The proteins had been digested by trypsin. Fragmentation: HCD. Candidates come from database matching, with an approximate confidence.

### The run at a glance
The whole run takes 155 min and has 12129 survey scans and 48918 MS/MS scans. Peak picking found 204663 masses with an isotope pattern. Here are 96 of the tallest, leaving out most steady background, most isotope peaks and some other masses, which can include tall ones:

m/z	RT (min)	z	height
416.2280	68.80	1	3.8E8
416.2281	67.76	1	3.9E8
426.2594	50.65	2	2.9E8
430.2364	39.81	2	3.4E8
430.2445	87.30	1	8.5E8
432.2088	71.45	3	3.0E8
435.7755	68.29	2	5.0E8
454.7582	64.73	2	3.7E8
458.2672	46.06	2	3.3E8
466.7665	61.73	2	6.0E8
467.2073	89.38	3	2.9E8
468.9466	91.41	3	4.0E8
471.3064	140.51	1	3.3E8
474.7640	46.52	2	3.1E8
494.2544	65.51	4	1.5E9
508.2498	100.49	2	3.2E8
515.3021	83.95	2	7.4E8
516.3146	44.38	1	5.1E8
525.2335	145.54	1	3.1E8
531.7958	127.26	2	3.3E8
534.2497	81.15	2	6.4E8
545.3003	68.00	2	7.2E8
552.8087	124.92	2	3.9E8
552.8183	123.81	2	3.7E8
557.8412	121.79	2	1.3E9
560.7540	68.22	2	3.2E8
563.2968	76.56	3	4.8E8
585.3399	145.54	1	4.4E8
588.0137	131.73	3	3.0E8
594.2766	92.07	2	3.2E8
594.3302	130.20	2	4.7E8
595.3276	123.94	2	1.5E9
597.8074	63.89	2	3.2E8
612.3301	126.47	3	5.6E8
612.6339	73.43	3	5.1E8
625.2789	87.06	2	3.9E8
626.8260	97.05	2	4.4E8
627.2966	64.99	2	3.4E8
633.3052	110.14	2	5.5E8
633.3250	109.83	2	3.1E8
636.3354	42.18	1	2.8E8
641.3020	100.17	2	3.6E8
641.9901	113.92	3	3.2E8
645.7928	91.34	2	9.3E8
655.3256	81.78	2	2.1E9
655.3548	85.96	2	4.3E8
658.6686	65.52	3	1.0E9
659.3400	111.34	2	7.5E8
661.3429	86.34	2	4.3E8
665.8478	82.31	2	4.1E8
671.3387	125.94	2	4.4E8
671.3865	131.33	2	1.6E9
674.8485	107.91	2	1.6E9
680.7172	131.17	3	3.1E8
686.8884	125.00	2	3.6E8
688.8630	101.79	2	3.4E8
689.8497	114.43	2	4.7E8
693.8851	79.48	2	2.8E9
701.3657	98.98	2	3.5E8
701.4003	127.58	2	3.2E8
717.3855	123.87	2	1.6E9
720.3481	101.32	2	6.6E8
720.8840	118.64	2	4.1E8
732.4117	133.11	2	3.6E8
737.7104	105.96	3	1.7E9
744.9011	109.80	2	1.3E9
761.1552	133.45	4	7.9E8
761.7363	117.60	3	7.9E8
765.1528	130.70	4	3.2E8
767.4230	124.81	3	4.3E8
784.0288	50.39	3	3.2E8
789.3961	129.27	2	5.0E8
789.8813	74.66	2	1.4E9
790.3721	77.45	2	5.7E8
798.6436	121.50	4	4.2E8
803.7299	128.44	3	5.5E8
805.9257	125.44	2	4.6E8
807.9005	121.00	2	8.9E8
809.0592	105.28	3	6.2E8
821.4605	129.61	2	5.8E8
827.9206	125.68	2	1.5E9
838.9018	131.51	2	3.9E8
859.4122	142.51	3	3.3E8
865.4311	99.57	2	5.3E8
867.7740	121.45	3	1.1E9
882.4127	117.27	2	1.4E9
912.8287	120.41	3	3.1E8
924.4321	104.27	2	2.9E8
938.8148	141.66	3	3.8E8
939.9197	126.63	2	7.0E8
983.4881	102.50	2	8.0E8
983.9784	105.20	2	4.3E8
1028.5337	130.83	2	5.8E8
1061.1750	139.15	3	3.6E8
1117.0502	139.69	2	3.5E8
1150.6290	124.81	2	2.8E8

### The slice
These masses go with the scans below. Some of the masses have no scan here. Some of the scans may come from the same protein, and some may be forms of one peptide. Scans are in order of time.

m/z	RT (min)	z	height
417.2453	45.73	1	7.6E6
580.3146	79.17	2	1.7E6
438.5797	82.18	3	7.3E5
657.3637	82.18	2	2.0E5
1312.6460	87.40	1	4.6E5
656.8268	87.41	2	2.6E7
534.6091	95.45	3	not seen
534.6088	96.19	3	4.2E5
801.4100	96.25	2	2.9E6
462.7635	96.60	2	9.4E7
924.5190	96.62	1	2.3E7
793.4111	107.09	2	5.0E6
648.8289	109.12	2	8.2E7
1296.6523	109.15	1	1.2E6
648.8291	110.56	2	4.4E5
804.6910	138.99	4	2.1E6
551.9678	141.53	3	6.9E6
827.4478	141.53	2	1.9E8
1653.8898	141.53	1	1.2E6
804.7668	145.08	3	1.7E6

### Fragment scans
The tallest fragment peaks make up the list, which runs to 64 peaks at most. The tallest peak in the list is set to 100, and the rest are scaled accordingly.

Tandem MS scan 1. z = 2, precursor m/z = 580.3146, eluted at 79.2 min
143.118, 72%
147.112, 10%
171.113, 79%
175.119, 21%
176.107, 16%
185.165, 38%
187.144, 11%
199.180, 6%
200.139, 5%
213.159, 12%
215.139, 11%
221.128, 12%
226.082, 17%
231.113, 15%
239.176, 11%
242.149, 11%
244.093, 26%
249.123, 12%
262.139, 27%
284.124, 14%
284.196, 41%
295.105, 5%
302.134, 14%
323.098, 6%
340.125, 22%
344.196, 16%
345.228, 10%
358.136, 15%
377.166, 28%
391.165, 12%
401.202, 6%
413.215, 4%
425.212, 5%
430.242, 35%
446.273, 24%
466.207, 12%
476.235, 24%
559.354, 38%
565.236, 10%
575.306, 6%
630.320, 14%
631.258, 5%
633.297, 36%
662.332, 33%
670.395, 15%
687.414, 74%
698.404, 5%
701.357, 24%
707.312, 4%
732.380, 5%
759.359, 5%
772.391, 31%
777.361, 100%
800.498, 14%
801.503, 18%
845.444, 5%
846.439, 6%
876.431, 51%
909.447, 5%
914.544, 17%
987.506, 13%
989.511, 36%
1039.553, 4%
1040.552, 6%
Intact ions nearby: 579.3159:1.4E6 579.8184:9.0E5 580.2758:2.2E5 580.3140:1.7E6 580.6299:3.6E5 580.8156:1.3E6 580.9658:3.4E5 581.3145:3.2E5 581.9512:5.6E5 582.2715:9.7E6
Fragment ions:
ion	m/z
a2+	143.118
y1+	147.112
b2+	171.113
y2+	262.139
internal-VDS-H2O	284.124
b3+	284.196
internal-VDS	302.134
y3+	377.166
internal-VDSV	401.202
y4+	476.235
y5+	575.306
y6+	662.332
y7+	777.361
y8+	876.431
y9+	989.511
Putative IDs:
1. AVLVDSVVDDK - confident
Source protein: Large ribosomal subunit protein uL4 (rplD, P61061)
Probable co-eluting peptide: FTIIPDSGHAAAEPGTR [z=3] - y1+ 175.119, b2+ 249.123, y4+ 430.242, y6+ 630.320, y7+ 701.357, y8+ 772.391, y9+ 909.447

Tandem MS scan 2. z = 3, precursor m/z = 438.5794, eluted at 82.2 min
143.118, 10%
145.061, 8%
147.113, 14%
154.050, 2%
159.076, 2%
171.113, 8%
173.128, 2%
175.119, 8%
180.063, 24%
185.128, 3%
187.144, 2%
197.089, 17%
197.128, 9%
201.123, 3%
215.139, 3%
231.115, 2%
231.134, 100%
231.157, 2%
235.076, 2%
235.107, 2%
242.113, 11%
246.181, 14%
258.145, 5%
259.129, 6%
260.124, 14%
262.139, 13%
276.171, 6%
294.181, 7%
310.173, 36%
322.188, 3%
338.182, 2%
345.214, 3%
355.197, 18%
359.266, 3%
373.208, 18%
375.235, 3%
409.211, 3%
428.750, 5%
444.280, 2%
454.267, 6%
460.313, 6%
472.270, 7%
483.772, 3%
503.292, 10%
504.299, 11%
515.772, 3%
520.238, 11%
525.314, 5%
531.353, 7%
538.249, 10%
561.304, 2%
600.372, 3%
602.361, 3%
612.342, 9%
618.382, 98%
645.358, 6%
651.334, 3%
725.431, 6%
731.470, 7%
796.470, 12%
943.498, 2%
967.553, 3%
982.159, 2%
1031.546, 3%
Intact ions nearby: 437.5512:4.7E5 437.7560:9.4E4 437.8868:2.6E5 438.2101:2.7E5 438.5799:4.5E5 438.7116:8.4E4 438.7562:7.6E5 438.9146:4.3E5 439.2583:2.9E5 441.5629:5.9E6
Fragment ions:
ion	m/z
a2+	143.118
y1+	147.113
b2+	171.113
y2-NH3+	258.145
b5-CH4SO+	454.267
y9-CH4SO++	483.772
y9++	515.772
y4+	525.314
y5+	612.342
y6+	725.431
y7+	796.470
y8+	943.498
Putative IDs:
1. LGLSM[Oxidation]ALSHLQK - probable
Source protein: Large ribosomal subunit protein uL4 (rplD, P61061)

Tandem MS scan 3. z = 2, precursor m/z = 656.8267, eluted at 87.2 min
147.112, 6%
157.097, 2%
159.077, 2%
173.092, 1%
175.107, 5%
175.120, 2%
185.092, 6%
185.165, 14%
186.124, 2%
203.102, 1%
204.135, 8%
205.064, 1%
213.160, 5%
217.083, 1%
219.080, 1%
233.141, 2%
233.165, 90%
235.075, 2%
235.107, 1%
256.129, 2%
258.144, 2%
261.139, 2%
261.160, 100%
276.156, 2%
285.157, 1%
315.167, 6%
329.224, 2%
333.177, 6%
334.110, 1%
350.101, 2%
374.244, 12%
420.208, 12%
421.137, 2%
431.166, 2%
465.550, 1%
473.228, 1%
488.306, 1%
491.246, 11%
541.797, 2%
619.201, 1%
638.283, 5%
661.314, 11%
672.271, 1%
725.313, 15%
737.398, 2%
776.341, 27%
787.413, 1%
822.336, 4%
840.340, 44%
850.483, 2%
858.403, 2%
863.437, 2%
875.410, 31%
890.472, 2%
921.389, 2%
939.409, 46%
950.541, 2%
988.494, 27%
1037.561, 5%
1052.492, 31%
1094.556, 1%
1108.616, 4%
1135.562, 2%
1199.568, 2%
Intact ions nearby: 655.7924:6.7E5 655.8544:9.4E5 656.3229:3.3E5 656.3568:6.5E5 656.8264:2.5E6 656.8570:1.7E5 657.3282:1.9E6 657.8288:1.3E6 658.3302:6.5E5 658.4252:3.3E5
Fragment ions:
ion	m/z
y1+	147.112
internal-AS	159.077
internal-IV-CO	185.165
y2-H2O+	186.124
y2+	204.135
internal-IV	213.160
internal-SE	217.083
internal-M[Oxidation]A	219.080
a2+	233.165
internal-SM[Oxidation]	235.075
b2+	261.160
y3-H2O+	315.167
y3+	333.177
internal-DSM[Oxidation]	350.101
b3+	374.244
y4+	420.208
internal-DSM[Oxidation]A	421.137
y5+	491.246
y6+	638.283
y7-CH4SO+	661.314
y7+	725.313
y8-CH4SO+	776.341
y8-H2O+	822.336
y8+	840.340
y9-CH4SO+	875.410
y9+	939.409
y10-CH4SO+	988.494
y10+	1052.492
y11-CH4SO+	1135.562
y11+	1199.568
Putative IDs:
1. LFIVDSM[Oxidation]ASEGK - confident
Source protein: Large ribosomal subunit protein uL4 (rplD, P61061)

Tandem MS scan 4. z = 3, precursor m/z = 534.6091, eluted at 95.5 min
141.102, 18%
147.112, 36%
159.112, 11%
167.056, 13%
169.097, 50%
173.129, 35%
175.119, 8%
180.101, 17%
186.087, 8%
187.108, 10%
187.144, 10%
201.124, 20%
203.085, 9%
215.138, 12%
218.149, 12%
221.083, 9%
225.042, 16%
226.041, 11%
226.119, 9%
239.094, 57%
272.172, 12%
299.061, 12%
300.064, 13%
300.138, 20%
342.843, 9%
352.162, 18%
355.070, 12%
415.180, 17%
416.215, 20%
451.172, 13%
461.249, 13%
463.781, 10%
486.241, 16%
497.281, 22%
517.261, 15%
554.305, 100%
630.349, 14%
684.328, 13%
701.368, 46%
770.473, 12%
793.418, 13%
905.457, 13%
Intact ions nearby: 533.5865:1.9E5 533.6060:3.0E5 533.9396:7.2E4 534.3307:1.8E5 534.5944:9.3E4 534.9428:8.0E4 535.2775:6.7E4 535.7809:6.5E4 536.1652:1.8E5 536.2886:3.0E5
Fragment ions:
ion	m/z
a2+	173.129
y1+	175.119
b2+	201.124
y2+	272.172
b4+	461.249
y4+	497.281
y5+	554.305
y6+	701.368
Putative IDs:
1. SILM[Oxidation]PGGGTAFGPQPR - probable
Source protein: Large ribosomal subunit protein uL4 (rplD, P61061)

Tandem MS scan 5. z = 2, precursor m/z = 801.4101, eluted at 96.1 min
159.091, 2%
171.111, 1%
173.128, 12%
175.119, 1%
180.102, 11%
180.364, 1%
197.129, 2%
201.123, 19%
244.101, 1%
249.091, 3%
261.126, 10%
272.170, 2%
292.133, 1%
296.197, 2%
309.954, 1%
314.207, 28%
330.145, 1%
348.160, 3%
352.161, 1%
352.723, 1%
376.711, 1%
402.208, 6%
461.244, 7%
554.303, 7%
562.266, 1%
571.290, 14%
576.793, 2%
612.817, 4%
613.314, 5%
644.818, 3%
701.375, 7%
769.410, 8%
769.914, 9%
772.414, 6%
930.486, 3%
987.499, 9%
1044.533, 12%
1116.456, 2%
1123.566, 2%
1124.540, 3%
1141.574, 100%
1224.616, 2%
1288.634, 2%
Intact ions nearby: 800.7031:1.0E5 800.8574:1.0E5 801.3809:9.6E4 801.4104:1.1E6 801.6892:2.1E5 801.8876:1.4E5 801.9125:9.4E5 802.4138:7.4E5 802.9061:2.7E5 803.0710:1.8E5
Same neutral mass as scan 4, in a different charge state. Shared peaks include scan 4's b2+, b4+, y1+, y2+, y5+ and y6+.
Fragment ions:
ion	m/z
a2+	173.128
y1+	175.119
b2+	201.123
internal-LM[Oxidation]	261.126
y2+	272.170
b3-H2O+	296.197
b3+	314.207
b4+	461.244
y5+	554.303
y12++	571.290
y13++	644.818
y6+	701.375
p-CH4SO++	769.410
p-CH4SO++ isotope	769.914
y7+	772.414
y9+	930.486
y10+	987.499
y11+	1044.533
y12-H2O+	1123.566
y12-NH3+	1124.540
y12+	1141.574
y13-CH4SO+	1224.616
Putative IDs:
1. SILM[Oxidation]PGGGTAFGPQPR - confident
Source protein: Large ribosomal subunit protein uL4 (rplD, P61061)

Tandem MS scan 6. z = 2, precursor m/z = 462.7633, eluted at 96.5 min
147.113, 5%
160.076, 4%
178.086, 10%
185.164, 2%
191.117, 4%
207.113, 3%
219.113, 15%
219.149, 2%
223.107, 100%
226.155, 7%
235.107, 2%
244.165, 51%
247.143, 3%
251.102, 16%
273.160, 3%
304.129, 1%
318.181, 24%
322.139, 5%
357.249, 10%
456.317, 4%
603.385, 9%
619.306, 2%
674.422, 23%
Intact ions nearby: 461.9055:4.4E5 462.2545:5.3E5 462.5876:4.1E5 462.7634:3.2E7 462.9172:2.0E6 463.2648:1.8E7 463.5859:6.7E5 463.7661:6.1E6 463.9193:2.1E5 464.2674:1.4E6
Fragment ions:
ion	m/z
y1+	147.113
internal-AF-CO	191.117
internal-YA-CO	207.113
internal-AF	219.113
internal-FV-CO	219.149
a2+	223.107
y2-H2O+	226.155
internal-YA	235.107
y2+	244.165
internal-FV	247.143
b2+	251.102
b3-H2O+	304.129
internal-AFV	318.181
b3+	322.139
y3+	357.249
y4+	456.317
y5+	603.385
y6+	674.422
Putative IDs:
1. SYAFVLPK - confident
Source protein: Large ribosomal subunit protein uL4 (rplD, P61061)

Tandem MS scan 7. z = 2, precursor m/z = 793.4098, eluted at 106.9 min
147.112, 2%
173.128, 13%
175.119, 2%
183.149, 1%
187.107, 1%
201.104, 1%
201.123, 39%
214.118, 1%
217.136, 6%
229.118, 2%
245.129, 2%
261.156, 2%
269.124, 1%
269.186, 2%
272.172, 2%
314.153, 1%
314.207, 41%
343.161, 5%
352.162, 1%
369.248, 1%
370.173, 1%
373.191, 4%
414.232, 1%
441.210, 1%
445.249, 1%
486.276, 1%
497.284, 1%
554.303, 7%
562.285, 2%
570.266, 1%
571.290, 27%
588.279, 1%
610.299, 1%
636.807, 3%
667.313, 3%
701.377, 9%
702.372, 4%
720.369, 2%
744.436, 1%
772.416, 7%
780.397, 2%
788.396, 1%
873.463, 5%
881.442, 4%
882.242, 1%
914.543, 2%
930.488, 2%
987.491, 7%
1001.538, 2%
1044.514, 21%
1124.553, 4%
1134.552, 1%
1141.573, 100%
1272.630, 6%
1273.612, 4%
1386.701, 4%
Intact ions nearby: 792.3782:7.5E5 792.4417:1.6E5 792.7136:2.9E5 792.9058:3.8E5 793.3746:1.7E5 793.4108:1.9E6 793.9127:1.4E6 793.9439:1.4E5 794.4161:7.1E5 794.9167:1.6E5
Against scan 4, the neutral mass is about 16.00 Da lighter. Recurring here: that scan's b2+, y1+, y2+, y4+, y5+ and y6+. Moved by the same mass: scan 4's b4+ to 445.249.
Fragment ions:
ion	m/z
a2+	173.128
y1+	175.119
b2+	201.123
internal-LM-CO	217.136
internal-LM	245.129
internal-PGGG	269.124
y2+	272.172
b3+	314.207
internal-PGGGT	370.173
internal-PGGGTA	441.210
b4+	445.249
y4+	497.284
y5+	554.303
y12-H2O++	562.285
y12++	571.290
y13++	636.807
y6+	701.377
y7+	772.416
y8+	873.463
y9+	930.488
y10+	987.491
y11+	1044.514
y12-NH3+	1124.553
y12+	1141.573
y13+	1272.630
Putative IDs:
1. SILMPGGGTAFGPQPR - confident
Source protein: Large ribosomal subunit protein uL4 (rplD, P61061)

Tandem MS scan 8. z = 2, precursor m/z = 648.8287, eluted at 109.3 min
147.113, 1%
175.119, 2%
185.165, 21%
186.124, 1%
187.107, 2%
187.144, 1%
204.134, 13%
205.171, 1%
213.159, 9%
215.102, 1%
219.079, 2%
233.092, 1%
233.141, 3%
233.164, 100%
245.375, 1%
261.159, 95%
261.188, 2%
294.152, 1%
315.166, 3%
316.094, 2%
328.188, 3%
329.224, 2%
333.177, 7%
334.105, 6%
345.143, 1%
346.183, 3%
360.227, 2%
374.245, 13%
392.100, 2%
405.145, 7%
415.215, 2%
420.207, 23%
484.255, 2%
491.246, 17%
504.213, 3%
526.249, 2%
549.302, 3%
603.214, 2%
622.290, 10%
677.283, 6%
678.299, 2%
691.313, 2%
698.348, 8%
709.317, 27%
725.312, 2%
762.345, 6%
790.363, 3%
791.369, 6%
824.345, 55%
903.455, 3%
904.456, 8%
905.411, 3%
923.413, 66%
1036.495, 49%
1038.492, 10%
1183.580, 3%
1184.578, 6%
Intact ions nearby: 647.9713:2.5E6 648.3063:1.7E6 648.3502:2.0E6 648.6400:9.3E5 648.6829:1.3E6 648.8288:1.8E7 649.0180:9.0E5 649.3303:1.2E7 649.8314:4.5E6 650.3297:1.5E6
Against scan 3, this peptide measures about 16.00 Da lighter. Recurring here: that scan's b2+, b3+, y1+, y2+, y3+, y4+ and y5+. Moved by the same mass: that scan's y6+ to 622.290, y7+ to 709.317, y8+ to 824.345, y9+ to 923.413, y10+ to 1036.495.
Fragment ions:
ion	m/z
y1+	147.113
internal-IV-CO	185.165
y2-H2O+	186.124
y2-NH3+	187.107
y2+	204.134
internal-IV	213.159
internal-VD	215.102
internal-SM	219.079
a2+	233.164
b2+	261.159
y3-H2O+	315.166
internal-DSM-H2O	316.094
internal-IVD	328.188
y3+	333.177
internal-DSM	334.105
internal-ASEG	345.143
internal-FIV	360.227
b3+	374.245
internal-DSMA	405.145
y4+	420.207
y5+	491.246
y6+	622.290
y7-H2O+	691.313
y7+	709.317
y8+	824.345
y9-H2O+	905.411
y9+	923.413
y10+	1036.495
y11+	1183.580
Putative IDs:
1. LFIVDSMASEGK - confident
Source protein: Large ribosomal subunit protein uL4 (rplD, P61061)
Probable co-eluting peptide: YSEPSFNNVIITDDNGR [z=3] - y1+ 175.119, y3+ 346.183, y6+ 677.283, y7+ 790.363, y8+ 903.455

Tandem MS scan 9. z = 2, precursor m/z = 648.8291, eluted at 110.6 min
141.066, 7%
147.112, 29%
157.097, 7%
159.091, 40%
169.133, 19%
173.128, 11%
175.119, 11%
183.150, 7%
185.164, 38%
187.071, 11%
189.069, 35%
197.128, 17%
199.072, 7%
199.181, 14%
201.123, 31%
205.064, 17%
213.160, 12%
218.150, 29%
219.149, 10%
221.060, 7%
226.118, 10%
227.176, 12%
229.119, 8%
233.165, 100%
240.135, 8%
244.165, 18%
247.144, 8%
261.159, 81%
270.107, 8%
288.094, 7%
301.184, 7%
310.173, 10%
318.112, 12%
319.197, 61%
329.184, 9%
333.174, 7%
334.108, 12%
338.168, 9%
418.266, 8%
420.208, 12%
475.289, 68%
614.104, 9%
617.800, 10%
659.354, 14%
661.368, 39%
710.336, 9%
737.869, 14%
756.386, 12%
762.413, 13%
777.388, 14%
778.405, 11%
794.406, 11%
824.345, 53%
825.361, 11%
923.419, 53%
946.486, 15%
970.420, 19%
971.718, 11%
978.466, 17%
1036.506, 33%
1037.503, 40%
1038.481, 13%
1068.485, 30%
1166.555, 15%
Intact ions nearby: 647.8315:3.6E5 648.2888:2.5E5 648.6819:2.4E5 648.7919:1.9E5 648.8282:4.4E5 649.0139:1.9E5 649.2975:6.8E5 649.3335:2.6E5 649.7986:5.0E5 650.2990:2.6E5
Same precursor as scan 8. Recurring here: that scan's b2+, y1+, y3+, y4+, y8+, y9+ and y10+.
Fragment ions:
ion	m/z
y1+	147.112
a2+	233.165
b2+	261.159
y3+	333.174
internal-DSM	334.108
y4+	420.208
y8+	824.345
y9+	923.419
y10+	1036.506
y10+ isotope	1037.503
y11-NH3+	1166.555
Putative IDs:
1. LFIVDSMASEGK - confident
Source protein: Large ribosomal subunit protein uL4 (rplD, P61061)

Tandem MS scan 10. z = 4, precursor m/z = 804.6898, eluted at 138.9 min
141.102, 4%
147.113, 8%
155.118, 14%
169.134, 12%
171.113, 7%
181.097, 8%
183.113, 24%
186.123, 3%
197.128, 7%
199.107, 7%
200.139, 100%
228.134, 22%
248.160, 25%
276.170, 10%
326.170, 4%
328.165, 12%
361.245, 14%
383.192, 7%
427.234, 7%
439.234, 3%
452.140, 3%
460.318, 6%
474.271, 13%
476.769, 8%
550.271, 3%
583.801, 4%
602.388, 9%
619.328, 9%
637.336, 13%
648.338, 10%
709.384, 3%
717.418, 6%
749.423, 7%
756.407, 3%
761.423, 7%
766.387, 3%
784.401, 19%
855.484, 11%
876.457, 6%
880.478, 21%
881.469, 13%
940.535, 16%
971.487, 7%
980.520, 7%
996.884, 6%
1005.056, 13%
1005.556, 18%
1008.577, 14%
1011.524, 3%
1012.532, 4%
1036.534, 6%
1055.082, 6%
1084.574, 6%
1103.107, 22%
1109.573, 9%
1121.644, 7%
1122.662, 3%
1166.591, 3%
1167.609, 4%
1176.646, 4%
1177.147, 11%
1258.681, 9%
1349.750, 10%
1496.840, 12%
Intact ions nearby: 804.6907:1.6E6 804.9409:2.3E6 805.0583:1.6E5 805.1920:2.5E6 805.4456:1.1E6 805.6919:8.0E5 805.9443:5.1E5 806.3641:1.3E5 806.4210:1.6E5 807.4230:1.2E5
Fragment ions:
ion	m/z
y1+	147.113
internal-PV-CO	169.134
internal-GL	171.113
internal-PT-H2O	181.097
internal-PV	197.128
internal-PT	199.107
a2+	200.139
b2+	228.134
y2+	248.160
internal-FK	276.170
internal-PVE	326.170
y3+	361.245
internal-PVEG	383.192
internal-FKY	439.234
y4+	460.318
internal-PTFK	474.271
y6+	602.388
internal-PTFKY	637.336
y7+	717.418
internal-PTFKYF	784.401
y15++	855.484
y8+	880.478
y17++	940.535
y26+++	996.884
y18++	1005.056
y18++ isotope	1005.556
y9+	1008.577
b8+	1011.524
b8+ isotope	1012.532
y20++	1103.107
y10+	1121.644
y21++	1176.646
y12+	1349.750
y13+	1496.840
Putative IDs:
1. NLPTFKYFPVEGLNVFDLLKYDAAVITK - confident
Source protein: Large ribosomal subunit protein uL4 (rplD, P61061)

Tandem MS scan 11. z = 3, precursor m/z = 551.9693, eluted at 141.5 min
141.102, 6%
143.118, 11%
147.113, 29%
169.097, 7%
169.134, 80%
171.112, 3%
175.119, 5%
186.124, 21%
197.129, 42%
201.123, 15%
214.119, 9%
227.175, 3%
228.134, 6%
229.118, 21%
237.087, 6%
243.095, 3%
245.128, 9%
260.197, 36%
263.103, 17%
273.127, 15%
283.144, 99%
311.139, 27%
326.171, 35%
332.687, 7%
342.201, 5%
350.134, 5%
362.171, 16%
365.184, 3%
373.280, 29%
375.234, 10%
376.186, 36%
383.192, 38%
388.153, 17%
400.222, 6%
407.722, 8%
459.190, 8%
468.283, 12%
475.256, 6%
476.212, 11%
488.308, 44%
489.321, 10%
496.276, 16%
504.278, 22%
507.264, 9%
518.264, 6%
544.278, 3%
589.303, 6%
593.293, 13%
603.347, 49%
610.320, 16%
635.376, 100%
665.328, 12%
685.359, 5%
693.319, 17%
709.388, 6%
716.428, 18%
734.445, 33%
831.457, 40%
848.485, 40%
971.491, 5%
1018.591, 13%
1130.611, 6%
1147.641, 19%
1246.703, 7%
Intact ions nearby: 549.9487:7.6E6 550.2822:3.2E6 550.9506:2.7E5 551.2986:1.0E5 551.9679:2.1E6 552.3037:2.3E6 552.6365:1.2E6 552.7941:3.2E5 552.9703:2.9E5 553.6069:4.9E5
Fragment ions:
ion	m/z
internal-GL-CO	143.118
y1+	147.113
internal-PV-CO	169.134
internal-GL	171.112
internal-NV-CO	186.124
internal-PV	197.129
internal-VE-CO	201.123
internal-NV	214.119
internal-LL	227.175
internal-LN	228.134
internal-VE	229.118
internal-FP	245.128
y2+	260.197
internal-FD	263.103
a2+	283.144
b2+	311.139
internal-PVE	326.171
internal-DLL	342.201
internal-VFD	362.171
y3+	373.280
internal-FDL	376.186
internal-PVEG	383.192
internal-VFDL	475.256
internal-NVFD	476.212
y4+	488.308
internal-PVEGL	496.276
b4+	507.264
internal-PVEGLN	610.320
y5+	635.376
a6+	665.328
b6+	693.319
y6-H2O+	716.428
y6+	734.445
y7-NH3+	831.457
y7+	848.485
y9+	1018.591
y10-NH3+	1130.611
y10+	1147.641
y11+	1246.703
Putative IDs:
1. YFPVEGLNVFDLLK - confident
Source protein: Large ribosomal subunit protein uL4 (rplD, P61061)

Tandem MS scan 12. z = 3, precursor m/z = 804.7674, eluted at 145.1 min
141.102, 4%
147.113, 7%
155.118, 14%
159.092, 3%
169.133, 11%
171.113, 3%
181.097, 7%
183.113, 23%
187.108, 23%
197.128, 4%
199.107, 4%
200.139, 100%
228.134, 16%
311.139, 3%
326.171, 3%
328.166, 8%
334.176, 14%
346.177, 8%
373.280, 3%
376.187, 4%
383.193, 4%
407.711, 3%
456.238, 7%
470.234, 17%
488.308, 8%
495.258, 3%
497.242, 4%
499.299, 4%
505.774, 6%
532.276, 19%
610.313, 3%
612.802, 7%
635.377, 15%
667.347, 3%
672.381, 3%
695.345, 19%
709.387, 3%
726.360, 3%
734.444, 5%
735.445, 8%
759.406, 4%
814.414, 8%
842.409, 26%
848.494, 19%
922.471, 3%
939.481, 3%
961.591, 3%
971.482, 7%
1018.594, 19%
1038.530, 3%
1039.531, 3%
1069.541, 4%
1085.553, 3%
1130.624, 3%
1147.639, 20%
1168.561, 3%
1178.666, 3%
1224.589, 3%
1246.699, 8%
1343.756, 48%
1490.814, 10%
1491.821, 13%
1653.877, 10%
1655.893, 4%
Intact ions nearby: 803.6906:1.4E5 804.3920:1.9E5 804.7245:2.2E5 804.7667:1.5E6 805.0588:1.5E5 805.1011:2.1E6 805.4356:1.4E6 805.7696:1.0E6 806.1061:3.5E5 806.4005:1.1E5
Relative to scan 11, this peptide measures about 758.39 Da heavier. Shared peaks include that scan's y3+, y4+, y5+, y6+, y7+, y9+, y10+ and y11+. Shifted by that mass: that scan's b2+ to 1069.541 (b8+ here).
Fragment ions:
ion	m/z
y1+	147.113
internal-PV-CO	169.133
internal-GL	171.113
internal-PT-H2O	181.097
internal-PV	197.128
internal-PT	199.107
a2+	200.139
b2+	228.134
internal-YF	311.139
internal-PVE	326.171
internal-PTF-H2O	328.166
internal-FK[Carboxymethyl]	334.176
internal-PTF	346.177
y3+	373.280
internal-FDL	376.187
internal-PVEG	383.193
y4+	488.308
internal-FK[Carboxymethyl]Y	497.242
internal-PTFK[Carboxymethyl]	532.276
y5+	635.377
y12++	672.381
b12++	726.360
y6+	734.444
b6+	759.406
internal-PTFK[Carboxymethyl]YF	842.409
y7+	848.494
b7+	922.471
y9+	1018.594
b8+	1069.541
y10-NH3+	1130.624
y10+	1147.639
y11+	1246.699
y12+	1343.756
y13+	1490.814
y13+ isotope	1491.821
y14+	1653.877
Putative IDs:
1. NLPTFK[Carboxymethyl]YFPVEGLNVFDLLK - likely
Source protein: Large ribosomal subunit protein uL4 (rplD, P61061), if the peptide is right

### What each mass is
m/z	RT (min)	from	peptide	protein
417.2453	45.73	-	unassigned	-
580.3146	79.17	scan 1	AVLVDSVVDDK	rplD
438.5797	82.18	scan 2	LGLSM[Oxidation]ALSHLQK	rplD
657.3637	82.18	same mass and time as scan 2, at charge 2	LGLSM[Oxidation]ALSHLQK	rplD
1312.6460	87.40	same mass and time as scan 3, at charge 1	LFIVDSM[Oxidation]ASEGK	rplD
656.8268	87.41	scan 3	LFIVDSM[Oxidation]ASEGK	rplD
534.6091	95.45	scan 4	SILM[Oxidation]PGGGTAFGPQPR	rplD
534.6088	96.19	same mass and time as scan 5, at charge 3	SILM[Oxidation]PGGGTAFGPQPR	rplD
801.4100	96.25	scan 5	SILM[Oxidation]PGGGTAFGPQPR	rplD
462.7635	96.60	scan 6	SYAFVLPK	rplD
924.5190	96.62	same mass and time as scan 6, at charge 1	SYAFVLPK	rplD
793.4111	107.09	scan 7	SILMPGGGTAFGPQPR	rplD
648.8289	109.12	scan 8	LFIVDSMASEGK	rplD
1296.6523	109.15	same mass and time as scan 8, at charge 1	LFIVDSMASEGK	rplD
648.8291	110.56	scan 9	LFIVDSMASEGK	rplD
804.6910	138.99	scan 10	NLPTFKYFPVEGLNVFDLLKYDAAVITK	rplD
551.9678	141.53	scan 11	YFPVEGLNVFDLLK	rplD
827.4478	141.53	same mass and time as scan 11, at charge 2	YFPVEGLNVFDLLK	rplD
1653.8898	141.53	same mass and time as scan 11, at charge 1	YFPVEGLNVFDLLK	rplD
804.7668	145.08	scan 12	NLPTFK[Carboxymethyl]YFPVEGLNVFDLLK (uncertain)	rplD, if the peptide is right

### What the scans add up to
- Scans 1, 2, 3, 4, 5, 6, 7, 8, 9, 10 and 11: 7 peptides of Large ribosomal subunit protein uL4 (rplD, P61061). These scans cover residues 80-103, 108-119, 123-134, 150-160 and 167-194 of its 209 residues. Scan 12 may belong here too.